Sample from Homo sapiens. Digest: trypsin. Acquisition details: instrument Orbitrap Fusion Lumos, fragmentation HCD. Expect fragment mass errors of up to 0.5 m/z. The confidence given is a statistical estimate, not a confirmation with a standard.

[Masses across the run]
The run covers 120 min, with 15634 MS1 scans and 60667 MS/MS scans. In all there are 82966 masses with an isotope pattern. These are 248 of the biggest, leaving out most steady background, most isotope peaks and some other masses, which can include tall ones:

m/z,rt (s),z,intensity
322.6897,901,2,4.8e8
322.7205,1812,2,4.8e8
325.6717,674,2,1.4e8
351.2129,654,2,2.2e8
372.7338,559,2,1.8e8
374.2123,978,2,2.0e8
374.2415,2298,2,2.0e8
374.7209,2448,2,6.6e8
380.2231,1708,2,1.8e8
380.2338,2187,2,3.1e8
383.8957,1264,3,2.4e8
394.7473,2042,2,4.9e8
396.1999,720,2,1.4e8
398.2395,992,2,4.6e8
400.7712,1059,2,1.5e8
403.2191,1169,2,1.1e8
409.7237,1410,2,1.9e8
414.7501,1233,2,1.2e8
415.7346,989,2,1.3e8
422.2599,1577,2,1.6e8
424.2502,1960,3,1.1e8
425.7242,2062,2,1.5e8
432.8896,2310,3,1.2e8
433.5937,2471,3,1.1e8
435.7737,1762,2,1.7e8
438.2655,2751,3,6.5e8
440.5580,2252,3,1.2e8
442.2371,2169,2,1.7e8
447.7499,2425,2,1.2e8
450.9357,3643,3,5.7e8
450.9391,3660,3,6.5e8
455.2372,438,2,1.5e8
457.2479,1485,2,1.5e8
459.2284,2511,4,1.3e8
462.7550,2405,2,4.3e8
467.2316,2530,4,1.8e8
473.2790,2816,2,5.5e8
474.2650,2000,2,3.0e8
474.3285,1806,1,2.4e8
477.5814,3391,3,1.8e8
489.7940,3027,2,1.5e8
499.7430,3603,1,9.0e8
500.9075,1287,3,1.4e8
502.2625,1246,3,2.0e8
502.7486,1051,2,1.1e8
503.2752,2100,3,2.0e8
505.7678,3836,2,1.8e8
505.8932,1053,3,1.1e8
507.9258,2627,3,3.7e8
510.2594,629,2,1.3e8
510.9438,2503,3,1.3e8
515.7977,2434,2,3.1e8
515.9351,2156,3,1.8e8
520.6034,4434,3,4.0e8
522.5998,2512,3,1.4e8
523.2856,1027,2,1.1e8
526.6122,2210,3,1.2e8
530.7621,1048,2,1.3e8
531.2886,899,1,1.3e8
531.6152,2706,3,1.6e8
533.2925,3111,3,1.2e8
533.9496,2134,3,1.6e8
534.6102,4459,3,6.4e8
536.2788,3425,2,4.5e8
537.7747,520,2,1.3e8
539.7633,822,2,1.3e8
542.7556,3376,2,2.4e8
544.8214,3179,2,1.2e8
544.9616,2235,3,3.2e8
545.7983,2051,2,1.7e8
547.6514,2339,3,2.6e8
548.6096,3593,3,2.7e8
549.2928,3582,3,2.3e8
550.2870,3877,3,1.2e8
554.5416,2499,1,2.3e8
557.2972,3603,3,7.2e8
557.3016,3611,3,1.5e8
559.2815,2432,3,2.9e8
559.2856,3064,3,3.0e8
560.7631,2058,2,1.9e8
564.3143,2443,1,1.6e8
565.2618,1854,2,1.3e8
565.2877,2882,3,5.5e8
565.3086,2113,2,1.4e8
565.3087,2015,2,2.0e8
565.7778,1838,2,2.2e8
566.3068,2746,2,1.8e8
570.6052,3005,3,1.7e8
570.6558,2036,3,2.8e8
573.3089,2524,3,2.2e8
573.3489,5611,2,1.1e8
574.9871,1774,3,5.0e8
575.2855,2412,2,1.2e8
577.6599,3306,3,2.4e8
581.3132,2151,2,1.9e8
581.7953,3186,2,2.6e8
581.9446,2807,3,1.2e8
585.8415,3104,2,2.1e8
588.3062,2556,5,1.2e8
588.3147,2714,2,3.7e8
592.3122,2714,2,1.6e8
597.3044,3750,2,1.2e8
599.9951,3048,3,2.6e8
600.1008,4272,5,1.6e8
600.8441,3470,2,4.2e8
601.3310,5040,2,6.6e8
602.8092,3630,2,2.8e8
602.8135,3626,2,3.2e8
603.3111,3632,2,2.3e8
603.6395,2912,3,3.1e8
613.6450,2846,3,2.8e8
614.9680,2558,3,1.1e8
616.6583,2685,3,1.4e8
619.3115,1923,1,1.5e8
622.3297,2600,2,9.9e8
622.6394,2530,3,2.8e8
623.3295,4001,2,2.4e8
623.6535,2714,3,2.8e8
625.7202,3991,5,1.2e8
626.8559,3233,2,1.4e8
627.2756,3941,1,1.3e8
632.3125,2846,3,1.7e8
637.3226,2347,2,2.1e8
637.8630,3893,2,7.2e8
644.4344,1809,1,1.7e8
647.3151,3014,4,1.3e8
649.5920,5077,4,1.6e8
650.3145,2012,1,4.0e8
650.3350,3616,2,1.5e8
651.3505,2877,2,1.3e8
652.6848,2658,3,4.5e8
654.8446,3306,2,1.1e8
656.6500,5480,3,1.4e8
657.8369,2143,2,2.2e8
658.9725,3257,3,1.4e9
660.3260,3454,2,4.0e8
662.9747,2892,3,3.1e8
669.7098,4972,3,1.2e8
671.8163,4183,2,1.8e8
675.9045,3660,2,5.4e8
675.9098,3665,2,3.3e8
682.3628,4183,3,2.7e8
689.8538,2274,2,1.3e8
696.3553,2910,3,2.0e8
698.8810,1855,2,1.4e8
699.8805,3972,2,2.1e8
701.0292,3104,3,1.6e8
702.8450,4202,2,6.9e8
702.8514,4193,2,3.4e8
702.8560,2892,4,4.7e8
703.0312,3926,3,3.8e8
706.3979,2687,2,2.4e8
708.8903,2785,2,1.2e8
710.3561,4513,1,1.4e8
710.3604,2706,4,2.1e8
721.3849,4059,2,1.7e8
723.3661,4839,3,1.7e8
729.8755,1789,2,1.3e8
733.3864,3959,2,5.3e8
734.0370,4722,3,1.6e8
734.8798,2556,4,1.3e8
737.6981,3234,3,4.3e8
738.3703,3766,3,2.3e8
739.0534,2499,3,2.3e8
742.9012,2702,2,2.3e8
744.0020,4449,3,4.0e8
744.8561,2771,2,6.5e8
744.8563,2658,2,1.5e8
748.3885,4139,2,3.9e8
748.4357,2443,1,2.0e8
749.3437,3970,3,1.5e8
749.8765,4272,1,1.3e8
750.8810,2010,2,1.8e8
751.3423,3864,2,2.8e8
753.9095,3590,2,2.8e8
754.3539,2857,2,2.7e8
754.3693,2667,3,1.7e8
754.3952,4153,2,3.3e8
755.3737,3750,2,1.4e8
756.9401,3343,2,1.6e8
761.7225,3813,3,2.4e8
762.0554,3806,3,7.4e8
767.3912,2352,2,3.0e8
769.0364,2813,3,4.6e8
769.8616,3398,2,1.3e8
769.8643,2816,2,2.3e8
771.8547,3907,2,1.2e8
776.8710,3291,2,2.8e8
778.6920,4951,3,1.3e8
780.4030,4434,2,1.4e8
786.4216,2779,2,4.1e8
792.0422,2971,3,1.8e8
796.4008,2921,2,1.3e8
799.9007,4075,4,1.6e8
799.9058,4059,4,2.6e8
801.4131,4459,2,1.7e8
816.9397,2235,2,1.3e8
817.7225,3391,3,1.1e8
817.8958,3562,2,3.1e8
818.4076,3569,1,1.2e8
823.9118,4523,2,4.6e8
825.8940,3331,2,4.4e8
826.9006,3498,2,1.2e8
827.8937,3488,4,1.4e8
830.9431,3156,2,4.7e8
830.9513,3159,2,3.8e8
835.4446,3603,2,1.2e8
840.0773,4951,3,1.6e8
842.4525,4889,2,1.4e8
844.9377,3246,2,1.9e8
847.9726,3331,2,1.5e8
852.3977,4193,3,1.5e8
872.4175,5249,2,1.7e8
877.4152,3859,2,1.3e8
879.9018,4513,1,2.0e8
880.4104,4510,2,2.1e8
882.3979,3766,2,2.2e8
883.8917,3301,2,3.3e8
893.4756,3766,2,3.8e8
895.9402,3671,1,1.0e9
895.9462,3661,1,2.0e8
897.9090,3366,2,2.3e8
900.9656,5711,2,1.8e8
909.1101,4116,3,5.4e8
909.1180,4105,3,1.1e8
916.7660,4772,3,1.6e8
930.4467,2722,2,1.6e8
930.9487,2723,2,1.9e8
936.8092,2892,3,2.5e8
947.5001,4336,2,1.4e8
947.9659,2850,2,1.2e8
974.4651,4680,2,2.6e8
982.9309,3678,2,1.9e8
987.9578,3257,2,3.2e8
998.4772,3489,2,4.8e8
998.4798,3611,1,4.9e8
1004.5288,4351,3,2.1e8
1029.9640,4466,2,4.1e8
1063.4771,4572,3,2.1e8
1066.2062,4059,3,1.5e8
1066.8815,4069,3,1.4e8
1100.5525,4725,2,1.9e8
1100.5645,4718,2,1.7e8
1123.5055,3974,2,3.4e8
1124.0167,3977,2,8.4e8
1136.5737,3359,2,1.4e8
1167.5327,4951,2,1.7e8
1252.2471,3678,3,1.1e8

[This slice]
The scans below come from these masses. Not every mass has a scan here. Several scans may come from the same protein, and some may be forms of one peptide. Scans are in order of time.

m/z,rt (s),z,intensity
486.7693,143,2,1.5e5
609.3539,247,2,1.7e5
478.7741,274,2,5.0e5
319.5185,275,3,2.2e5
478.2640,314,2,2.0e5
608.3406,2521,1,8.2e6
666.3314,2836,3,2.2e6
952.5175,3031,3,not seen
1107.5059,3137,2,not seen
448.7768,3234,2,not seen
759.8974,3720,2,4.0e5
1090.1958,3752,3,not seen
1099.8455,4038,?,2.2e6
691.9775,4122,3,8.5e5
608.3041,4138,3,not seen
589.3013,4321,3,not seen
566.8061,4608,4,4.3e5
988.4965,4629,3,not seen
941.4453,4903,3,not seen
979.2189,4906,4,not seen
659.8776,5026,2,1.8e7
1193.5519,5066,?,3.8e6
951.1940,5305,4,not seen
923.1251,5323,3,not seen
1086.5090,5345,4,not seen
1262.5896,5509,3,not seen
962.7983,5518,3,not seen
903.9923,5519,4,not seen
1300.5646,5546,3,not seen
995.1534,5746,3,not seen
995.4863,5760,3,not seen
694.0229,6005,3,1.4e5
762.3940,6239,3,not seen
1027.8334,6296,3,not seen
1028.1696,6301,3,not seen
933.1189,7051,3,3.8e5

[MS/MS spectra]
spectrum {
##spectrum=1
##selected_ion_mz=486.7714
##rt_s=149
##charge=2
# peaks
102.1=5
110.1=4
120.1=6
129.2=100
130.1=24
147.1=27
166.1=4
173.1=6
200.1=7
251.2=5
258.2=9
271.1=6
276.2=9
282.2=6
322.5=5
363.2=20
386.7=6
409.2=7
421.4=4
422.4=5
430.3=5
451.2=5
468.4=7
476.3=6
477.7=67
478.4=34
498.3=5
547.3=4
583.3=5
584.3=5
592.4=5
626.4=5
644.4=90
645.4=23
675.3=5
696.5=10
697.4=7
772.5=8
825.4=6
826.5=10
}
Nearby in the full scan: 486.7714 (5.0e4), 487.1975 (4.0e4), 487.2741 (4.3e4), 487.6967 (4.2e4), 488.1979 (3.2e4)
Shortlist:
1. EAKPAISEK: 99%
Protein: Triadin (TRDN, Q13061)
Ion assignments:
147.1 → y1 +K
276.2 → y2 +E
363.2 → y3 +S
476.3 → y4 +I
547.3 → y5 +A
644.4 → y6 +P
772.5 → y7 +K
422.4 → y8++ +A
697.4 → b7
826.5 → b8 +E
129.2 → y1-H2O
258.2 → y2-H2O
626.4 → y6-H2O
825.4 → y8-H2O
409.2 → b4-NH3
592.4 → b6-H2O
102.1 → a1
173.1 → a2
477.7 → precursor-H2O++
645.4 → y6 isotope

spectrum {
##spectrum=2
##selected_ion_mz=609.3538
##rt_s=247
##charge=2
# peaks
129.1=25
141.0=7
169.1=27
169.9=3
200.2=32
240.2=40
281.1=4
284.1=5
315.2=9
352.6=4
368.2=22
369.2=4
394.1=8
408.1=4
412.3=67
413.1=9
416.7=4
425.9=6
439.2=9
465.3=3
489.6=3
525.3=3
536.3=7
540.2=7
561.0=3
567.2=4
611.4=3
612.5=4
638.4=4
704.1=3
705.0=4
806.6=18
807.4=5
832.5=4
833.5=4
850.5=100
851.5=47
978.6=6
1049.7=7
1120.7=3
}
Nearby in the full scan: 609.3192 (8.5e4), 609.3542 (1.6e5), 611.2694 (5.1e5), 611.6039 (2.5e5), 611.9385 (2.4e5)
Shortlist:
1. PAAKPAAAGAPPAK: 99%
Protein: Myosin light chain 6B (MYL6B, P14649)
Ion assignments:
315.2 → y3 +PAK
412.3 → y4 +P
611.4 → y7 +AGA
850.5 → y10 +PAA
425.9 → y10++
978.6 → y11 +K
1049.7 → y12 +A
525.3 → y12++
1120.7 → y13 +A
561.0 → y13++
169.1 → b2 +PA
240.2 → b3 +A
368.2 → b4 +K
536.3 → b6 +PA
806.6 → b10
129.1 → y1-H2O
200.2 → y2-H2O
832.5 → y10-H2O
141.0 → a2
369.2 → b4 isotope
413.1 → y4 isotope
807.4 → b10 isotope
851.5 → y10 isotope

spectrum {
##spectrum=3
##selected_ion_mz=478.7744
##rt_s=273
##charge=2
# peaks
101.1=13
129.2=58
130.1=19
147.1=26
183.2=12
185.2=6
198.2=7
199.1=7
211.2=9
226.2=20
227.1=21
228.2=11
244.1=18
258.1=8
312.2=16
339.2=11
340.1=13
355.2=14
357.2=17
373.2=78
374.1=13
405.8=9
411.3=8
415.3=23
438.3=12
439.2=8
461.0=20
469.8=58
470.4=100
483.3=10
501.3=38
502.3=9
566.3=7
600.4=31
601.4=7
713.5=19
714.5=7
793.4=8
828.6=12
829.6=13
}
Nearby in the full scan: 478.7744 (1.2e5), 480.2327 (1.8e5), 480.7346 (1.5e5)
Shortlist:
1. QDIVKPEK: 99%
Protein: Triadin (TRDN, Q13061)
Ion assignments:
147.1 → y1 +K
373.2 → y3 +PE
501.3 → y4 +K
600.4 → y5 +V
713.5 → y6 +I
828.6 → y7 +D
244.1 → b2 +QD
357.2 → b3 +I
129.2 → y1-H2O
258.1 → y2-H2O
355.2 → y3-H2O
483.3 → y4-H2O
226.2 → b2-H2O
227.1 → b2-NH3
339.2 → b3-H2O
340.1 → b3-NH3
438.3 → b4-H2O
566.3 → b5-H2O
793.4 → b7-NH3
101.1 → a1
405.8 → b7++ or y7-H2O++
469.8 → precursor-H2O++
374.1 → y3 isotope
502.3 → y4 isotope
601.4 → y5 isotope
714.5 → y6 isotope

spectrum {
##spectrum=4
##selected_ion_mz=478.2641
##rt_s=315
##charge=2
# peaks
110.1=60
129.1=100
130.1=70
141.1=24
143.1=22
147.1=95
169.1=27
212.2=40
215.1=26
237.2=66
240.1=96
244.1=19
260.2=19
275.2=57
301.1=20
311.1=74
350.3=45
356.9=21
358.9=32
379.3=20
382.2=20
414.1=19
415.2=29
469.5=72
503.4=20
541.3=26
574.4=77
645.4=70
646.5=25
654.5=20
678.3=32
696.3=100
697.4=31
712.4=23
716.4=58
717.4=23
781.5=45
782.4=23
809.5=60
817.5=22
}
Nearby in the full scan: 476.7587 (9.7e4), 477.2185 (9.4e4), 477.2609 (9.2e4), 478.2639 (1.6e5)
Shortlist:
1. EREPPSIK: 95%
Protein: Triadin (TRDN, Q13061)
Ion assignments:
147.1 → y1 +K
260.2 → y2 +I
541.3 → y5 +PPS
414.1 → y7++ +RE
415.2 → b3 +ERE
696.3 → b6 +PPS
809.5 → b7 +I
129.1 → y1-H2O
678.3 → b6-H2O
469.5 → precursor-H2O++
697.4 → b6 isotope

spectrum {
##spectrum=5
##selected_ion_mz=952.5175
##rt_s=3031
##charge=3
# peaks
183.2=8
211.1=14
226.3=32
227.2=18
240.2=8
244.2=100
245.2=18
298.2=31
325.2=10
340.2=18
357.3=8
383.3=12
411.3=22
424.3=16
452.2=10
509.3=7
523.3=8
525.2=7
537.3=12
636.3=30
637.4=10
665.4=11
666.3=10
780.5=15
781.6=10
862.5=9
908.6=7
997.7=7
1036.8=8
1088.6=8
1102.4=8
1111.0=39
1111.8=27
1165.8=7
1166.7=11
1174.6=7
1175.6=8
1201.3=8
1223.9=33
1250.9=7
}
Shortlist:
1. LPEAPQPEGPATSSSLQEQKPLNVIPK: 90%
Protein: Integrin beta-1-binding protein 2 (ITGB1BP2, Q9UKP3)
Ion assignments:
244.2 → y2 +PK
357.3 → y3 +I
780.5 → y7
908.6 → y8 +K
1036.8 → y9 +Q
1165.8 → y10 +E
997.7 → y19++
1111.0 → y21++ +PE
1174.6 → y22++ +Q
211.1 → b2 +LP
340.2 → b3 +E
411.3 → b4 +A
636.3 → b6 +PQ
862.5 → b8 +PE
226.3 → y2-H2O
183.2 → a2
383.3 → a4
665.4 → y19+++ or y6-H2O
637.4 → b6 isotope

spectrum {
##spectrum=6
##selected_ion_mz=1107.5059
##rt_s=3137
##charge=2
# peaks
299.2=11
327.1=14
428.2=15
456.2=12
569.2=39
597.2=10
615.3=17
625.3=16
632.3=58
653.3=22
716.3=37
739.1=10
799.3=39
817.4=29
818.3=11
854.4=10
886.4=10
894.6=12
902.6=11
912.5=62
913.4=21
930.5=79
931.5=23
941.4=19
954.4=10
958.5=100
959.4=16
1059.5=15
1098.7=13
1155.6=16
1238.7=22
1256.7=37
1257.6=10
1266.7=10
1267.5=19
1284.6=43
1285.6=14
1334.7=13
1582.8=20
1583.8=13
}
Shortlist:
1. SSSGHLFTLPGATPGGDPNSNNS: 90%
Protein: Isoform 3 of Obscurin (OBSCN, Q5VST9-3)
Ion assignments:
632.3 → y6
958.5 → y10
1059.5 → y11 +T
1284.6 → y14 +PGA
456.2 → b5
569.2 → b6 +L
716.3 → b7 +F
817.4 → b8 +T
930.5 → b9 +L
1155.6 → b12 +PGA
1256.7 → b13 +T
1582.8 → b17
615.3 → y6-NH3
941.4 → y10-NH3
1267.5 → y14-NH3
799.3 → b8-H2O
912.5 → b9-H2O
1238.7 → b13-H2O
428.2 → a5
902.6 → a9
1098.7 → precursor-H2O++
818.3 → b8 isotope
913.4 → b9-H2O isotope
931.5 → b9 isotope
959.4 → y10 isotope
1257.6 → b13 isotope
1285.6 → y14 isotope
1583.8 → b17 isotope

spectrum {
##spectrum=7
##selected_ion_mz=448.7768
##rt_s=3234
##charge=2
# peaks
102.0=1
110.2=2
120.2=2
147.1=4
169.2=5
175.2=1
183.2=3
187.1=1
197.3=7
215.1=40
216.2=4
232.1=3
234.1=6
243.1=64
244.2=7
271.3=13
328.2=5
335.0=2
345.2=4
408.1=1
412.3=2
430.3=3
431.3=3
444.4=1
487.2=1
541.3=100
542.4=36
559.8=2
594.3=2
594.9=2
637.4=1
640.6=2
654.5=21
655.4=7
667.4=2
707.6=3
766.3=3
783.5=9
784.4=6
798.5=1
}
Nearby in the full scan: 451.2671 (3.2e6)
Shortlist:
1. IELPPSLK: 95%
Protein: Androglobin (ADGB, Q8N7X0)
Ion assignments:
147.1 → y1 +K
541.3 → y5
271.3 → y5++
654.5 → y6 +L
783.5 → y7 +E
243.1 → b2 +IE
215.1 → a2
328.2 → a3
542.4 → y5 isotope
655.4 → y6 isotope

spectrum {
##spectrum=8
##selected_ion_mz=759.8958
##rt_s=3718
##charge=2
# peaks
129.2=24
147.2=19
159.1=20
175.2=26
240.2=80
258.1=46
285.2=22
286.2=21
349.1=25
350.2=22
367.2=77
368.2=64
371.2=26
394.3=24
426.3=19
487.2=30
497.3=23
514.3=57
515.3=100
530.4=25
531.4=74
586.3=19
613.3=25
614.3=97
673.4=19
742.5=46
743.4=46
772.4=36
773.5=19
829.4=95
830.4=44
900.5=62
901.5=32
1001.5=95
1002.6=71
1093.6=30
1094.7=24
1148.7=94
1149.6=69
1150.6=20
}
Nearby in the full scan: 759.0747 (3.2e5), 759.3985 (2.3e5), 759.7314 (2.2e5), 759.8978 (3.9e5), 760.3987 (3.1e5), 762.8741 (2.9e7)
Shortlist:
1. GSLLFTAGPLEEER: 99%
Protein: Biliverdin reductase A (BLVRA, P53004)
Ion assignments:
175.2 → y1 +R
772.4 → y6
829.4 → y7 +G
900.5 → y8 +A
1001.5 → y9 +T
1148.7 → y10 +F
258.1 → b3 +GSL
371.2 → b4 +L
240.2 → b3-H2O
773.5 → y6 isotope
830.4 → y7 isotope
901.5 → y8 isotope
1002.6 → y9 isotope
1149.6 → y10 isotope

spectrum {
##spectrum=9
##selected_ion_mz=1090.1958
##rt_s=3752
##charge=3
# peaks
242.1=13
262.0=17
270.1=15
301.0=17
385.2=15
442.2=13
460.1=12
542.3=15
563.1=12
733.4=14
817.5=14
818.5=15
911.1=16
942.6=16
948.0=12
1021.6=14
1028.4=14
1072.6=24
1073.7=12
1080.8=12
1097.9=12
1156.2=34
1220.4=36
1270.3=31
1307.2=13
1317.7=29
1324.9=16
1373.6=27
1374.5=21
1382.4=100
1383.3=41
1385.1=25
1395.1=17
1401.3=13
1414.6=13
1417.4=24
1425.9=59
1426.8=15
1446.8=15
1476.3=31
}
Shortlist:
1. GC[Carbamidomethyl]TVSPQVEDSEGTIQFDGEGYALVSRPIR via the M+1 peak: 60%
Protein: Laminin subunit alpha-2 (LAMA2, P24043), if the peptide is right
Ion assignments:
385.2 → y3 +PIR
1317.7 → y12
911.1 → y16++
1220.4 → y22++
1382.4 → y25++ +PQV
1425.9 → y26++ +S
270.1 → y2-H2O
1414.6 → y13-H2O
301.0 → b3-H2O
1097.9 → y20++ or b21++

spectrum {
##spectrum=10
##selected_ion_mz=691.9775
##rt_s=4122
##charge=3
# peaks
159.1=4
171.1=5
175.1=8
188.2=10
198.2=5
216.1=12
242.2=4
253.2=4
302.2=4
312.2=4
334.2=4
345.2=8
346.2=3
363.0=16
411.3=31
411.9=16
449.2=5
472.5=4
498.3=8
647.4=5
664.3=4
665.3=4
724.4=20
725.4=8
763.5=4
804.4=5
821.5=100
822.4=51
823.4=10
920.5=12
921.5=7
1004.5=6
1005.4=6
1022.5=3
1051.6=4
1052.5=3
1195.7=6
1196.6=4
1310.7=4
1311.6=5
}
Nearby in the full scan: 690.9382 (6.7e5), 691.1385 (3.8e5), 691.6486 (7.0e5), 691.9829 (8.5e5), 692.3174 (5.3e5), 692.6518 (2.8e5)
Shortlist:
1. NTFWDVDGSMVPPEWHR via the M+1 peak: 50%
Protein: NADH dehydrogenase [ubiquinone] 1 alpha subcomplex subunit 12 (NDUFA12, Q9UI09), if the peptide is right
Ion assignments:
175.1 → y1 +R
312.2 → y2 +H
498.3 → y3 +W
724.4 → y5 +PE
821.5 → y6 +P
411.3 → y6++
920.5 → y7 +V
1051.6 → y8 +M
1195.7 → y10 +GS
1310.7 → y11 +D
216.1 → b2 +NT
664.3 → b5 +FWD
763.5 → b6 +V
1022.5 → b9 +DGS
804.4 → y6-NH3
198.2 → b2-H2O
345.2 → b3-H2O
1004.5 → b9-H2O
188.2 → a2
363.0 → y5++ or b3
159.1 → W immonium
725.4 → y5 isotope
822.4 → y6 isotope
921.5 → y7 isotope
1052.5 → y8 isotope
1196.6 → y10 isotope
1311.6 → y11 isotope

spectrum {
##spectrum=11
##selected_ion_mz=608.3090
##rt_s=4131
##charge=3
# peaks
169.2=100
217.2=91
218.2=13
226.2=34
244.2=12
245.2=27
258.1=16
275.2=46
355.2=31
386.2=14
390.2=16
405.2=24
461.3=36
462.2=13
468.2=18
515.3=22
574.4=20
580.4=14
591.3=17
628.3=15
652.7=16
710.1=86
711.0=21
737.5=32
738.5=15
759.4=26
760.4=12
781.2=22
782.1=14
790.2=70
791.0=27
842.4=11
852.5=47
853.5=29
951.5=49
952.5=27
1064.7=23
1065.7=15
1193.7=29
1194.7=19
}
Shortlist:
1. LMC[Carbamidomethyl]PQEIVDYIADKK: 99%
Protein: Acyl carrier protein, mitochondrial (NDUFAB1, O14561)
Ion assignments:
275.2 → y2 +KK
390.2 → y3 +D
461.3 → y4 +A
574.4 → y5 +I
737.5 → y6 +Y
852.5 → y7 +D
951.5 → y8 +V
1064.7 → y9 +I
1193.7 → y10 +E
710.1 → y12++ +PQ
790.2 → y13++ +C[Carbamidomethyl]
245.2 → b2 +LM
405.2 → b3 +C[Carbamidomethyl]
759.4 → b6 +PQE
217.2 → a2
462.2 → y4 isotope
738.5 → y6 isotope
760.4 → b6 isotope
853.5 → y7 isotope
952.5 → y8 isotope
1065.7 → y9 isotope
1194.7 → y10 isotope

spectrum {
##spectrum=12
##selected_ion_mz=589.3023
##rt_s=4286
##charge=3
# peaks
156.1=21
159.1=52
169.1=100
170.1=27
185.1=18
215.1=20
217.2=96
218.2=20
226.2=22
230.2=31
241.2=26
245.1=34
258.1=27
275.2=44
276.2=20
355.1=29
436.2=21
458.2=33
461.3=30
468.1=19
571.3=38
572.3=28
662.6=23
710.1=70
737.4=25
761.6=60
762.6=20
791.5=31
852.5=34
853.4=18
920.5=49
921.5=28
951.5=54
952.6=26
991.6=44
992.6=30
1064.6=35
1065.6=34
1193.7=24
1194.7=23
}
Against scan 11, this peptide measures about 57.02 Da lighter. The peaks in common include that scan's y2, y4, y6, y7, y8, y9, y10 and y12++. Shifted by that mass, divided by the ion's charge: that scan's y13++ to 761.6.
Shortlist:
1. LMCPQEIVDYIADKK: 99%
Protein: Acyl carrier protein, mitochondrial (NDUFAB1, O14561)
Ion assignments:
275.2 → y2 +KK
461.3 → y4 +AD
737.4 → y6 +YI
852.5 → y7 +D
951.5 → y8 +V
1064.6 → y9 +I
1193.7 → y10 +E
710.1 → y12++ +PQ
761.6 → y13++ +C
245.1 → b2 +LM
458.2 → b8++
258.1 → y2-NH3
217.2 → a2
853.4 → y7 isotope
952.6 → y8 isotope

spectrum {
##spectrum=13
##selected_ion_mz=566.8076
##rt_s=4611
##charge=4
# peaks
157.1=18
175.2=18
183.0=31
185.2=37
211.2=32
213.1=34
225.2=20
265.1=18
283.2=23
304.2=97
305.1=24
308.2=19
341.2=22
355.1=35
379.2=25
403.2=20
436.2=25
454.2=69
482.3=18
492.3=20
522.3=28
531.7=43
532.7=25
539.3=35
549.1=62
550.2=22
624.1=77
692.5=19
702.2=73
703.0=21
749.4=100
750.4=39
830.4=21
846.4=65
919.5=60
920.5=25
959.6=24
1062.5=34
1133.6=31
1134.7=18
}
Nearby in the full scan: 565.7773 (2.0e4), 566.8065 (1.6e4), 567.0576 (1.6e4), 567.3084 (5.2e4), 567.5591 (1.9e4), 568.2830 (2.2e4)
Shortlist:
1. VAHALAEGLGVIACIGEKLDER: 99%
Protein: Triosephosphate isomerase (TPI1, P60174)
Ion assignments:
175.2 → y1 +R
304.2 → y2 +E
846.4 → y7
959.6 → y8 +I
1062.5 → y9 +C
1133.6 → y10 +A
624.1 → y11++ +I
702.2 → y13++ +GV
308.2 → b3 +VAH
379.2 → b4 +A
492.3 → b5 +L
692.5 → b7 +AE
749.4 → b8 +G
919.5 → b10 +LG
157.1 → y1-H2O
750.4 → b8 isotope
920.5 → b10 isotope
1134.7 → y10 isotope

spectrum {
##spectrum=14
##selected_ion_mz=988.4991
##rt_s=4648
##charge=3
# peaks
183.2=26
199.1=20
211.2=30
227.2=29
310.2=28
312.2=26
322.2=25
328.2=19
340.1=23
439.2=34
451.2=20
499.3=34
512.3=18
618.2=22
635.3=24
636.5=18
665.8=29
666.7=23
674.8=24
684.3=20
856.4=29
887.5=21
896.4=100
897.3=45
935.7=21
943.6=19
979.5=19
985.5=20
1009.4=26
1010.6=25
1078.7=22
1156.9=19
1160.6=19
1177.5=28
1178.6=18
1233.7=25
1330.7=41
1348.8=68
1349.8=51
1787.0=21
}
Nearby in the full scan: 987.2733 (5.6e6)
Shortlist: no reliable match

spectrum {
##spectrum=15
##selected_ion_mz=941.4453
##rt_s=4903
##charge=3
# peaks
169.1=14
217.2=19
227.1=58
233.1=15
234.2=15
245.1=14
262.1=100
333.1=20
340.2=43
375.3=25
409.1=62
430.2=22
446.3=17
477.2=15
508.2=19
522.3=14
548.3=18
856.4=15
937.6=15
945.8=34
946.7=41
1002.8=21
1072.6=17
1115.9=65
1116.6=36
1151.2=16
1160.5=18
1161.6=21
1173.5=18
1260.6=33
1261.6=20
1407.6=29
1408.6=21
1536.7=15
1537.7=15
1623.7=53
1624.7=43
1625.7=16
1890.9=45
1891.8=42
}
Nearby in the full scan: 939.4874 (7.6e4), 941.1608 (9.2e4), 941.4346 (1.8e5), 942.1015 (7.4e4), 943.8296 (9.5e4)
Shortlist:
1. FNFLAPELPAVSEFSTSETMGHSAD[Dehydrated]R: 55%
2. FNFLAPELPAVSEFSTSETMGHS[Dehydrated]ADR: 25%
Protein: Trifunctional enzyme subunit beta, mitochondrial (HADHB, P55084), if the peptide is right
Ion assignments (top candidate):
430.2 → y4
856.4 → y8
1173.5 → y11 +TSE
1260.6 → y12 +S
1407.6 → y13 +F
1536.7 → y14 +E
1623.7 → y15 +S
1890.9 → y18 +PAV
945.8 → y18++
1002.8 → y19++ +L
1115.9 → y21++ +PE
1151.2 → y22++ +A
262.1 → b2 +FN
409.1 → b3 +F
522.3 → b4 +L
245.1 → b2-NH3
1072.6 → y10 or a10
1261.6 → y12 isotope
1408.6 → y13 isotope
1537.7 → y14 isotope
1624.7 → y15 isotope
1891.8 → y18 isotope

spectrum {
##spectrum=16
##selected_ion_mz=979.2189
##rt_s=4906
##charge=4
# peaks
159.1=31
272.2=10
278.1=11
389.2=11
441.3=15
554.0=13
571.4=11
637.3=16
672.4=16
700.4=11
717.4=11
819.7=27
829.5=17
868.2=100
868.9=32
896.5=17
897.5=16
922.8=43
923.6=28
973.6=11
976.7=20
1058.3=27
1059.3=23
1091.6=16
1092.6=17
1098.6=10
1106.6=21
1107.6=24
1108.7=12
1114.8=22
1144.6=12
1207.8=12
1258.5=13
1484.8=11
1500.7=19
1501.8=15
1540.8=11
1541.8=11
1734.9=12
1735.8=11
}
Shortlist:
1. KVLMVEEPSMNLEWLYGC[Carbamidomethyl]PPPYHTFEEPVYMK: 90%
Protein: Cytochrome c oxidase subunit 1 (MT-CO1, P00395)
Ion assignments:
278.1 → y2 +MK
441.3 → y3 +Y
637.3 → y5 +PV
1540.8 → y12
819.7 → y13++ +P
1734.9 → y14 +P
868.2 → y14++
976.7 → y16++ +GC[Carbamidomethyl]
1058.3 → y17++ +Y
1114.8 → y18++ +L
1207.8 → y19++ +W
571.4 → b5
700.4 → b6 +E
829.5 → b7 +E
1144.6 → b10 +PSM
1258.5 → b11 +N
1500.7 → b13 +LE
672.4 → a6
159.1 → W immonium
1501.8 → b13 isotope
1541.8 → y12 isotope
1735.8 → y14 isotope

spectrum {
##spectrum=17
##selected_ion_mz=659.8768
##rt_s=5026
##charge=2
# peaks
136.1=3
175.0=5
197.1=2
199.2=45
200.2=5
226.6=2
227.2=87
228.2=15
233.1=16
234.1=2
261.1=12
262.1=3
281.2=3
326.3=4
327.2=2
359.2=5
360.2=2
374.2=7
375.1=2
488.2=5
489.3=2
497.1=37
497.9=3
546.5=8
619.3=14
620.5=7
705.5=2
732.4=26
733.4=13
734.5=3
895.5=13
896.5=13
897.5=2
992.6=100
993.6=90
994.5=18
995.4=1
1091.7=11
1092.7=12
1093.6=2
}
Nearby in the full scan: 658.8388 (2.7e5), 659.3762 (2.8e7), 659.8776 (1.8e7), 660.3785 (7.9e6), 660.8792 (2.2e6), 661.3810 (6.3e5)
Shortlist:
1. LLVPYLMEAIR via the M+1 peak: 30%
Protein: Hydroxyacyl-coenzyme A dehydrogenase, mitochondrial (HADH, Q16836), if the peptide is right
Ion assignments:
175.0 → y1 +R
359.2 → y3 +AI
488.2 → y4 +E
619.3 → y5 +M
732.4 → y6 +L
895.5 → y7 +Y
992.6 → y8 +P
497.1 → y8++
1091.7 → y9 +V
546.5 → y9++
227.2 → b2 +LL
326.3 → b3 +V
199.2 → a2
136.1 → Y immonium
360.2 → y3 isotope
489.3 → y4 isotope
620.5 → y5 isotope
733.4 → y6 isotope

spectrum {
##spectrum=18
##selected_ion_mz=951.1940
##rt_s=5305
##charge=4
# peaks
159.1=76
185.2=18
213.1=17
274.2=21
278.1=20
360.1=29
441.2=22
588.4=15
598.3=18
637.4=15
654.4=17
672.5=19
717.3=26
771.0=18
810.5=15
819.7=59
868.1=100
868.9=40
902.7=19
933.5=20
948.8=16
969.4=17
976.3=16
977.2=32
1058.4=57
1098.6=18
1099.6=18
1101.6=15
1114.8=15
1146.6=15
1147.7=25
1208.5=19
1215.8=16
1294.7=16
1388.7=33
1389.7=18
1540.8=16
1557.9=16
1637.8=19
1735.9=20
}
Against scan 16, the neutral mass is about 112.10 Da lighter. The peaks in common include that scan's y3, y5, y12, y13++, y14++, y16++, y17++ and y18++. Moved by the same mass: scan 16's b6 to 588.4 (b5 here), b7 to 717.3 (b6 here), b11 to 1146.6 (b10 here), b13 to 1388.7 (b12 here).
Shortlist:
1. VLM[Oxidation]VEEPSMNLEWLYGC[Carbamidomethyl]PPPYHTFEEPVYMK: 99%
Protein: Cytochrome c oxidase subunit 1 (MT-CO1, P00395)
Ion assignments:
278.1 → y2 +MK
441.2 → y3 +Y
637.4 → y5 +PV
1540.8 → y12
771.0 → y12++
1637.8 → y13 +P
819.7 → y13++
868.1 → y14++ +P
976.3 → y16++ +GC[Carbamidomethyl]
1058.4 → y17++ +Y
1114.8 → y18++ +L
213.1 → b2 +VL
360.1 → b3 +M[Oxidation]
588.4 → b5 +VE
717.3 → b6 +E
1146.6 → b10
1388.7 → b12 +LE
185.2 → a2
159.1 → W immonium
1389.7 → b12 isotope

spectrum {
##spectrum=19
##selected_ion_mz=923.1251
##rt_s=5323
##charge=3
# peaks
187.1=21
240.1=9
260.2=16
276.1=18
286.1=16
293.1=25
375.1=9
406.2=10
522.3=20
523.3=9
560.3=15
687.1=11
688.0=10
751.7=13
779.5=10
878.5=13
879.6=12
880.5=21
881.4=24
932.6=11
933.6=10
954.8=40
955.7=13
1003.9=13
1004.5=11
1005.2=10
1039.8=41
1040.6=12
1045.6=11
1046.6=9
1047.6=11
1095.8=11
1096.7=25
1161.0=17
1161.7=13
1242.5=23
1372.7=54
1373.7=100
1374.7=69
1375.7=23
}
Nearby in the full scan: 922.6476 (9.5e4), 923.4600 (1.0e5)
Shortlist:
1. EGVYELAVFQMKPGGPALWGDAFER: 90%
Protein: Protein NipSnap homolog 3B (NIPSNAP3B, Q9BS92)
Ion assignments:
522.3 → y4
880.5 → y7 +WGD
1161.7 → y10 +PAL
1372.7 → y13 +PGG
687.1 → y13++
1003.9 → y18++
1095.8 → y20++ +LA
187.1 → b2 +EG
286.1 → b3 +V
1047.6 → y9-NH3
560.3 → b5-H2O
523.3 → y4 isotope

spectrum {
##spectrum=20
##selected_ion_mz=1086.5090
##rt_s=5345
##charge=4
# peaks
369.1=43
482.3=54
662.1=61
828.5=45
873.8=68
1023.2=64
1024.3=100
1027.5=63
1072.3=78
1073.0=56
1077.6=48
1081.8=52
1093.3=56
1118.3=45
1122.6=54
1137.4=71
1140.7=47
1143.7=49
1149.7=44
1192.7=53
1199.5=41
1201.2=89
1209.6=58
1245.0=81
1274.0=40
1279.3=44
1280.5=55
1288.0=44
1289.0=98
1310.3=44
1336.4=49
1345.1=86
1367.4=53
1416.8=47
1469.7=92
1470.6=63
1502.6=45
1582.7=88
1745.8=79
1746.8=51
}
Shortlist:
1. ELGSIDGVQQISLEDALSSQEVEVAYIC[Carbamidomethyl]SESSSHEDYIR: 90%
Protein: Biliverdin reductase A (BLVRA, P53004)
Ion assignments:
1093.3 → y9
1582.7 → y13
1745.8 → y14 +Y
1137.4 → y19++
1201.2 → y20++ +Q
1245.0 → y21++ +S
1288.0 → y22++ +S
1345.1 → y23++ +L
1502.6 → y26++ +EDA
1027.5 → b10
1140.7 → b11 +I
482.3 → b5-H2O
1122.6 → b11-H2O
1209.6 → b12-H2O
1469.7 → b14 or y12
1746.8 → y14 isotope

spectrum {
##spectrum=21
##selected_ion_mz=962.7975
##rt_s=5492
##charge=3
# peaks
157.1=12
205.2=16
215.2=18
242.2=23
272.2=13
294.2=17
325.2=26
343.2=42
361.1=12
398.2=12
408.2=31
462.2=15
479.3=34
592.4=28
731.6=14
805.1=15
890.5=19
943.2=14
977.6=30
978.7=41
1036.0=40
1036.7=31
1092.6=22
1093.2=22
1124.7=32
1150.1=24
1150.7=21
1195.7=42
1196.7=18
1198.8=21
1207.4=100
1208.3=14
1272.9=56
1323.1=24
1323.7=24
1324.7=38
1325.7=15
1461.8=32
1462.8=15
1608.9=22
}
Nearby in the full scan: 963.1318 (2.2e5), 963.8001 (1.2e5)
Shortlist:
1. AGLTMNDIDAFEFHEAFSGQILANFK: 99%
Protein: Trifunctional enzyme subunit beta, mitochondrial (HADHB, P55084)
Ion assignments:
294.2 → y2 +FK
408.2 → y3 +N
479.3 → y4 +A
592.4 → y5 +L
890.5 → y8 +GQI
977.6 → y9 +S
1124.7 → y10 +F
1195.7 → y11 +A
1324.7 → y12 +E
1461.8 → y13 +H
731.6 → y13++
1608.9 → y14 +F
805.1 → y14++
943.2 → y16++ +FE
978.7 → y17++ +A
1036.0 → y18++ +D
1092.6 → y19++ +I
1150.1 → y20++ +D
1207.4 → y21++ +N
1272.9 → y22++ +M
1323.1 → y23++ +T
242.2 → b3 +AGL
343.2 → b4 +T
462.2 → y4-NH3
325.2 → b4-H2O
1196.7 → y11 isotope
1325.7 → y12 isotope
1462.8 → y13 isotope

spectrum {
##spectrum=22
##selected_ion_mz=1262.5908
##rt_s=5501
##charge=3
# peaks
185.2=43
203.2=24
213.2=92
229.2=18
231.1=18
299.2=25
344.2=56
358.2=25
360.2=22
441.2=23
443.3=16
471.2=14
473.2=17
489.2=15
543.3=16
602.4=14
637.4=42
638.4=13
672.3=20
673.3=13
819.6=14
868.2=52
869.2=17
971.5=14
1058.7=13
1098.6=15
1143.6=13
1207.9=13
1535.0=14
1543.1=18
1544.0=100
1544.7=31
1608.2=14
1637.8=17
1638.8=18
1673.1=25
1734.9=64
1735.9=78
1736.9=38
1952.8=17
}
Compared with scan 18, the neutral mass is about 16.00 Da lighter. Recurring here: that scan's b2, y3, y5, y13, y13++ and y14++. Shifted by that mass: that scan's b3 to 344.2.
Shortlist:
1. VLMVEEPSMNLEWLYGC[Carbamidomethyl]PPPYHTFEEPVYMK: 90%
Protein: Cytochrome c oxidase subunit 1 (MT-CO1, P00395)
Ion assignments:
441.2 → y3 +YMK
637.4 → y5 +PV
1143.6 → y9
1637.8 → y13
819.6 → y13++
1734.9 → y14 +P
868.2 → y14++
1207.9 → y19++
1543.1 → y25++
1608.2 → y26++ +E
213.2 → b2 +VL
344.2 → b3 +M
443.3 → b4 +V
1673.1 → b28++
185.2 → a2
638.4 → y5 isotope
1638.8 → y13 isotope
1735.9 → y14 isotope

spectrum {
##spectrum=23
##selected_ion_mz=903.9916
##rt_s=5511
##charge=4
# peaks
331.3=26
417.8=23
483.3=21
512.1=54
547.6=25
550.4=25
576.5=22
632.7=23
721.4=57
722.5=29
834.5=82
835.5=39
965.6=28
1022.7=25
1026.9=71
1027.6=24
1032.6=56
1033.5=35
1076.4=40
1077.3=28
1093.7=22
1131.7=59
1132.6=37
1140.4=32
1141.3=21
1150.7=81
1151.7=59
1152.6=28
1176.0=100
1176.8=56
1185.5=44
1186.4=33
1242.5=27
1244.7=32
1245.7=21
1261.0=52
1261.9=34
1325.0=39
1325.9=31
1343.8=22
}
Shortlist:
1. HVTVIGGGLMGAGIAQVAAATGHTVVLVDQTEDILAK: 90%
Protein: Hydroxyacyl-coenzyme A dehydrogenase, mitochondrial (HADH, Q16836)
Ion assignments:
331.3 → y3 +LAK
1032.6 → y9
1131.7 → y10 +V
1244.7 → y11 +L
1343.8 → y12 +V
1026.9 → y20++
1076.4 → y21++ +V
1140.4 → y22++ +Q
1176.0 → y23++ +A
1261.0 → y25++ +GI
1325.0 → y27++ +GA
550.4 → b5
721.4 → b8 +GGG
834.5 → b9 +L
417.8 → b9++
965.6 → b10 +M
483.3 → b10++
1022.7 → b11 +G
512.1 → b11++
1093.7 → b12 +A
547.6 → b12++
1150.7 → b13 +G
632.7 → b14++ +I
1185.5 → b26++
722.5 → b8 isotope
835.5 → b9 isotope
1033.5 → y9 isotope
1132.6 → y10 isotope
1151.7 → b13 isotope

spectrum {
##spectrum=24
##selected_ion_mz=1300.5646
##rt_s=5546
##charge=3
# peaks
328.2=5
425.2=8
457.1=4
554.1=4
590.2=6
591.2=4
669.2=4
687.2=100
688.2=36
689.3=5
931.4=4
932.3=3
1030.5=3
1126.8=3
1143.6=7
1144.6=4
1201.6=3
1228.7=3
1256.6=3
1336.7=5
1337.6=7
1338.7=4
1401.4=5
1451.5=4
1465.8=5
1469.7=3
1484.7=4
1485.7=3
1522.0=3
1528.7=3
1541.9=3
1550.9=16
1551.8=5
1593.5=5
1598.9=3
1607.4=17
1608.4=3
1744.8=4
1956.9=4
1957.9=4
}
Shortlist:
1. FWHDSEEVLGHFPYPDPSQ[Deamidated]WTDEELGIPPDDED: 45%
2. FWHDSEEVLGHFPYPDPSQWTDEELGIPPDDED via the M+1 peak: 30%
Protein: NADH dehydrogenase [ubiquinone] 1 beta subcomplex subunit 2, mitochondrial (NDUFB2, O95178), if the peptide is right
Ion assignments (top candidate):
590.2 → y5
687.2 → y6 +P
931.4 → b7
1030.5 → b8 +V
1143.6 → b9 +L
1337.6 → b11 +GH
1484.7 → b12 +F
1744.8 → b14 +PY
1956.9 → b16 +PD
1336.7 → b22++
1465.8 → b24++ +EE
1550.9 → b26++ +LG
1607.4 → b27++ +I
688.2 → y6 isotope
1144.6 → b9 isotope
1338.7 → b11 isotope
1485.7 → b12 isotope
1957.9 → b16 isotope

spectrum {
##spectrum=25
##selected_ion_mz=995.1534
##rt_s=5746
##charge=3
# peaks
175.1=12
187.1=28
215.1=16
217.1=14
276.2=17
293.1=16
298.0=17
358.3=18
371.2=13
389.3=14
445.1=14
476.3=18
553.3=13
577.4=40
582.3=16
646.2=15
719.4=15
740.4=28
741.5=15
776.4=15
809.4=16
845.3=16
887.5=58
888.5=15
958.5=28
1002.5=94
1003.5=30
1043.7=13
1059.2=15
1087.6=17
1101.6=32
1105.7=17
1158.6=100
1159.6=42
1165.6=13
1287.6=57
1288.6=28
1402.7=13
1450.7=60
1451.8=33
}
Shortlist:
1. TLSSSTQASIEIDSLYEGVDFYTSITR: 99%
Protein: Heat shock-related 70 kDa protein 2 (HSPA2, P54652)
Ion assignments:
175.1 → y1 +R
276.2 → y2 +T
389.3 → y3 +I
740.4 → y6 +YTS
887.5 → y7 +F
1002.5 → y8 +D
1101.6 → y9 +V
1158.6 → y10 +G
1287.6 → y11 +E
1450.7 → y12 +Y
215.1 → b2 +TL
776.4 → b8
1105.7 → b11 +SIE
553.3 → b11++
845.3 → b9-H2O
958.5 → b10-H2O
1087.6 → b11-H2O
1402.7 → b14-H2O
187.1 → a2
371.2 → b4-H2O or y3-H2O
476.3 → y4 or b5
577.4 → y5 or b6
741.5 → y6 isotope
888.5 → y7 isotope
1003.5 → y8 isotope
1159.6 → y10 isotope
1288.6 → y11 isotope
1451.8 → y12 isotope

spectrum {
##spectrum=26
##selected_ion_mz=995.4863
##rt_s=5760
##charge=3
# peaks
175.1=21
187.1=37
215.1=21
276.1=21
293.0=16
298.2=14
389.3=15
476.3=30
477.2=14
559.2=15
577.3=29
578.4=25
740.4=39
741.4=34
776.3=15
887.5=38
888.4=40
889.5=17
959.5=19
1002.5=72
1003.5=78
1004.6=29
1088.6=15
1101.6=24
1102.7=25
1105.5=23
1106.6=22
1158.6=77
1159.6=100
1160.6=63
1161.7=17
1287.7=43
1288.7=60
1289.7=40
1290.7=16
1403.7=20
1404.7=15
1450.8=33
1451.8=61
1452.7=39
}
Shortlist:
1. TLSSSTQASIEIDSLYEGVDFYTSITR via the M+1 peak: 85%
Protein: Heat shock-related 70 kDa protein 2 (HSPA2, P54652)
Ion assignments:
175.1 → y1 +R
276.1 → y2 +T
389.3 → y3 +I
740.4 → y6 +YTS
887.5 → y7 +F
1002.5 → y8 +D
1101.6 → y9 +V
1158.6 → y10 +G
1287.7 → y11 +E
1450.8 → y12 +Y
215.1 → b2 +TL
776.3 → b8
1105.5 → b11 +SIE
959.5 → b10-NH3
1088.6 → b11-NH3
187.1 → a2
476.3 → y4 or b5
559.2 → b6-H2O or y5-H2O
577.3 → y5 or b6

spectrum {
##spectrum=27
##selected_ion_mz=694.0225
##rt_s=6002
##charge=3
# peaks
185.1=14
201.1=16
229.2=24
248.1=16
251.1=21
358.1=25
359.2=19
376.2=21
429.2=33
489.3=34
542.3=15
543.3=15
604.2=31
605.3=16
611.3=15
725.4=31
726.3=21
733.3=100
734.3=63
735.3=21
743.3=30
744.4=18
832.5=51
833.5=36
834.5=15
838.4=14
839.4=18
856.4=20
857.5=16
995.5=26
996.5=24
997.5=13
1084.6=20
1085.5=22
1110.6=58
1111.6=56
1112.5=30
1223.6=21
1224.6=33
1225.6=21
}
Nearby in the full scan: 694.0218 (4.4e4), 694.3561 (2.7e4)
Shortlist:
1. LADEINSIIDYVEDIQTK via the M+1 peak: 90%
Protein: Laminin subunit alpha-2 (LAMA2, P24043)
Ion assignments:
248.1 → y2 +TK
376.2 → y3 +Q
489.3 → y4 +I
604.2 → y5 +D
733.3 → y6 +E
832.5 → y7 +V
995.5 → y8 +Y
1110.6 → y9 +D
1223.6 → y10 +I
185.1 → b2 +LA
429.2 → b4 +DE
542.3 → b5 +I
743.3 → b7 +NS
856.4 → b8 +I
1084.6 → b10 +ID
725.4 → b7-H2O
838.4 → b8-H2O
839.4 → b8-NH3
605.3 → y5 isotope
744.4 → b7 isotope

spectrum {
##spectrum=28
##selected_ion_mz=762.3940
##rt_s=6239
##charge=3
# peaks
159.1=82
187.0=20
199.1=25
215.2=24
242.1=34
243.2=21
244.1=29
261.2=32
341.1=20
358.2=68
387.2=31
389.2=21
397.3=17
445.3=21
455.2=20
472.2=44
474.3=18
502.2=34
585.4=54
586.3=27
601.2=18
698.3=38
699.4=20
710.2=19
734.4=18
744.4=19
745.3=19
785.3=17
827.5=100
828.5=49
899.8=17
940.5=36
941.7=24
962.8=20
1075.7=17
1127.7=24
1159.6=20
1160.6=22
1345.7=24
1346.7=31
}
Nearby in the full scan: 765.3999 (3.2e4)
Shortlist:
1. GLAFIQDPD[Dehydrated]GYWIEILNPNK: 65%
2. GLAFIQD[Dehydrated]PDGYWIEILNPNK: 20%
Protein: Lactoylglutathione lyase (GLO1, Q04760)
Ion assignments (top candidate):
261.2 → y2 +NK
358.2 → y3 +P
472.2 → y4 +N
585.4 → y5 +L
698.3 → y6 +I
827.5 → y7 +E
940.5 → y8 +I
1346.7 → y11 +GYW
242.1 → b3 +GLA
389.2 → b4 +F
502.2 → b5 +I
745.3 → b7 +QD
1159.6 → b11
1345.7 → b12 +W
244.1 → y2-NH3
455.2 → y4-NH3
785.3 → b14-H2O++
474.3 → a5
159.1 → W immonium
586.3 → y5 isotope
699.4 → y6 isotope
941.7 → y8 isotope

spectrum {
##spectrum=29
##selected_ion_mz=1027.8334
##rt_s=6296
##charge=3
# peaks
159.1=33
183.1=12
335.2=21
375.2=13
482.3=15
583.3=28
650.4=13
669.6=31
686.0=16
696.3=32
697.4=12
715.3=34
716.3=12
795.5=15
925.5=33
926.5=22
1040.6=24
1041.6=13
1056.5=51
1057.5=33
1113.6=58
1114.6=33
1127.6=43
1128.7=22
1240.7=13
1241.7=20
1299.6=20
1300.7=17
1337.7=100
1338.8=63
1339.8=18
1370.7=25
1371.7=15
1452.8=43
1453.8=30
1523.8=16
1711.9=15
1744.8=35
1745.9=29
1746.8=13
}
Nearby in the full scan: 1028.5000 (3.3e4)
Shortlist:
1. ERWENPLMGWASTADPLSNMVLTFSTK: 99%
Protein: NADH dehydrogenase [ubiquinone] iron-sulfur protein 4, mitochondrial (NDUFS4, O43181)
Ion assignments:
335.2 → y3 +STK
482.3 → y4 +F
583.3 → y5 +T
696.3 → y6 +L
795.5 → y7 +V
926.5 → y8 +M
1040.6 → y9 +N
1127.6 → y10 +S
1240.7 → y11 +L
1337.7 → y12 +P
669.6 → y12++
1452.8 → y13 +D
1523.8 → y14 +A
1711.9 → y16 +ST
715.3 → b5
925.5 → b7 +PL
1056.5 → b8 +M
1113.6 → b9 +G
1299.6 → b10 +W
650.4 → b10++
1370.7 → b11 +A
686.0 → b11++
1744.8 → b15
159.1 → W immonium
697.4 → y6 isotope
716.3 → b5 isotope
1041.6 → y9 isotope
1057.5 → b8 isotope
1114.6 → b9 isotope
1128.7 → y10 isotope
1338.8 → y12 isotope
1371.7 → b11 isotope
1453.8 → y13 isotope
1745.9 → b15 isotope

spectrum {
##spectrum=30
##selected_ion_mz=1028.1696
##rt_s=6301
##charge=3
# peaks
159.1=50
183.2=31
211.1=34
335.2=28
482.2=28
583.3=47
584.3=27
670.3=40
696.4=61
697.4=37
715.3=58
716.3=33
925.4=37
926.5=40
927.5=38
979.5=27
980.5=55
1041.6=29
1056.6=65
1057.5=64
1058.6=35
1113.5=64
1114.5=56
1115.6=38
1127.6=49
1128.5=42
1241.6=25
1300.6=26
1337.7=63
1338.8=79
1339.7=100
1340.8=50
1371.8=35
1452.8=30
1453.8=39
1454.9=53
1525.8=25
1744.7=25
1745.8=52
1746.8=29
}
Shortlist:
1. ERWENPLMGWASTADPLSNMVLTFSTK via the M+1 peak: 50%
2. ERWENPLMGWASTADPLSN[Deamidated]MVLTFSTK: 35%
Protein: NADH dehydrogenase [ubiquinone] iron-sulfur protein 4, mitochondrial (NDUFS4, O43181)
Ion assignments (top candidate):
335.2 → y3 +STK
482.2 → y4 +F
583.3 → y5 +T
696.4 → y6 +L
926.5 → y8 +MV
1127.6 → y10 +SN
1337.7 → y12 +PL
1452.8 → y13 +D
715.3 → b5
925.4 → b7 +PL
1056.6 → b8 +M
1113.5 → b9 +G
1744.7 → b15
1300.6 → b23++
159.1 → W immonium
716.3 → b5 isotope
1114.5 → b9 isotope
1128.5 → y10 isotope

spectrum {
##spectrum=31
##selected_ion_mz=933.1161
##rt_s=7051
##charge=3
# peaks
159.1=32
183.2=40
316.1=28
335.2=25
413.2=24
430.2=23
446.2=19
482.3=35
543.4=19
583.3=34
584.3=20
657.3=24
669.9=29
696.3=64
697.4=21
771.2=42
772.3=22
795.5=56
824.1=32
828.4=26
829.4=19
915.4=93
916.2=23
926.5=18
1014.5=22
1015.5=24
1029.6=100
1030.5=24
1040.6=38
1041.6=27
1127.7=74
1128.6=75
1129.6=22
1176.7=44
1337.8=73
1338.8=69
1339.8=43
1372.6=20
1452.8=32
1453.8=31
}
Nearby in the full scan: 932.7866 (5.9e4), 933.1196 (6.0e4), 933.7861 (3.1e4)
Relative to scan 29, the neutral mass is about 284.15 Da lighter. Recurring here: scan 29's y3, y4, y5, y6, y7, y8 and y12++.
Shortlist:
1. WENPLMGWASTADPLSN[Deamidated]MVLTFSTK: 65%
2. WENPLMGWASTADPLSNMVLTFSTK via the M+1 peak: 25%
Protein: NADH dehydrogenase [ubiquinone] iron-sulfur protein 4, mitochondrial (NDUFS4, O43181)
Ion assignments (top candidate):
335.2 → y3 +STK
482.3 → y4 +F
583.3 → y5 +T
696.3 → y6 +L
795.5 → y7 +V
926.5 → y8 +M
1041.6 → y9 +N[Deamidated]
1128.6 → y10 +S
669.9 → y12++ +PL
316.1 → b2 +WE
430.2 → b3 +N
828.4 → b7
1014.5 → b8 +W
543.4 → b9++ +A
413.2 → b3-NH3
159.1 → W immonium
697.4 → y6 isotope
1129.6 → y10 isotope

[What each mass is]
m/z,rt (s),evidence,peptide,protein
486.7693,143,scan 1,EAKPAISEK,TRDN
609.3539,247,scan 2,PAAKPAAAGAPPAK,MYL6B
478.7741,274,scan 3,QDIVKPEK,TRDN
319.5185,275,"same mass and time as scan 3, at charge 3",QDIVKPEK,TRDN
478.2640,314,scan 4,EREPPSIK,TRDN
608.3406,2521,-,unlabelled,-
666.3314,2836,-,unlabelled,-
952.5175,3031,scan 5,LPEAPQPEGPATSSSLQEQKPLNVIPK,ITGB1BP2
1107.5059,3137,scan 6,SSSGHLFTLPGATPGGDPNSNNS,OBSCN
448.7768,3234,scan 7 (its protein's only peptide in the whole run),IELPPSLK,ADGB (rests on one peptide)
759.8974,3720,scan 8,GSLLFTAGPLEEER,BLVRA
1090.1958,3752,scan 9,GC[Carbamidomethyl]TVSPQVEDSEGTIQFDGEGYALVSRPIR via the M+1 peak (uncertain),"LAMA2, if the peptide is right"
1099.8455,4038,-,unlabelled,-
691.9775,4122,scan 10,NTFWDVDGSMVPPEWHR via the M+1 peak (only a guess),"NDUFA12, if the peptide is right"
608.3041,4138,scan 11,LMC[Carbamidomethyl]PQEIVDYIADKK,NDUFAB1
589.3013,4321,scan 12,LMCPQEIVDYIADKK,NDUFAB1
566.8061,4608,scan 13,VAHALAEGLGVIACIGEKLDER,TPI1
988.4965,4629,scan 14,unlabelled,-
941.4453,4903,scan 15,FNFLAPELPAVSEFSTSETMGHSAD[Dehydrated]R (uncertain),"HADHB, if the peptide is right"
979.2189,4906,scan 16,KVLMVEEPSMNLEWLYGC[Carbamidomethyl]PPPYHTFEEPVYMK,MT-CO1
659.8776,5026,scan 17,LLVPYLMEAIR via the M+1 peak (only a guess),"HADH, if the peptide is right"
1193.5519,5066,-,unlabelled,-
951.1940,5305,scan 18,VLM[Oxidation]VEEPSMNLEWLYGC[Carbamidomethyl]PPPYHTFEEPVYMK,MT-CO1
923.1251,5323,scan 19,EGVYELAVFQMKPGGPALWGDAFER,NIPSNAP3B
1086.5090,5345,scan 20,ELGSIDGVQQISLEDALSSQEVEVAYIC[Carbamidomethyl]SESSSHEDYIR,BLVRA
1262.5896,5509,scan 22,VLMVEEPSMNLEWLYGC[Carbamidomethyl]PPPYHTFEEPVYMK,MT-CO1
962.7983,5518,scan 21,AGLTMNDIDAFEFHEAFSGQILANFK,HADHB
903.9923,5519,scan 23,HVTVIGGGLMGAGIAQVAAATGHTVVLVDQTEDILAK,HADH
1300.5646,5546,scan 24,FWHDSEEVLGHFPYPDPSQ[Deamidated]WTDEELGIPPDDED (only a guess),"NDUFB2, if the peptide is right"
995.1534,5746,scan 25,TLSSSTQASIEIDSLYEGVDFYTSITR,HSPA2
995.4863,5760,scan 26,TLSSSTQASIEIDSLYEGVDFYTSITR via the M+1 peak,HSPA2
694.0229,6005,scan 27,LADEINSIIDYVEDIQTK via the M+1 peak,LAMA2
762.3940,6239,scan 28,GLAFIQDPD[Dehydrated]GYWIEILNPNK (site uncertain),GLO1
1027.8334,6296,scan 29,ERWENPLMGWASTADPLSNMVLTFSTK,NDUFS4
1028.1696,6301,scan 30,ERWENPLMGWASTADPLSNMVLTFSTK via the M+1 peak (modification uncertain),NDUFS4
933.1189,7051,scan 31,WENPLMGWASTADPLSN[Deamidated]MVLTFSTK (uncertain),NDUFS4

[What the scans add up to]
- Scans 1, 3 and 4: 3 peptides of Triadin (TRDN, Q13061). These scans cover residues 529-537, 543-550 and 586-593 of its 729 residues.
- Scans 8 and 20: 2 peptides of Biliverdin reductase A (BLVRA, P53004). These scans cover residues 47-85 and 148-161 of its 296 residues.
- Scans 16, 18 and 22: 2 peptides of Cytochrome c oxidase subunit 1 (MT-CO1, P00395). These scans cover residues 481-512 of its 513 residues.
- Scans 29, 30 and 31: 2 peptides of NADH dehydrogenase [ubiquinone] iron-sulfur protein 4, mitochondrial (NDUFS4, O43181). These scans cover residues 105-131 of its 175 residues.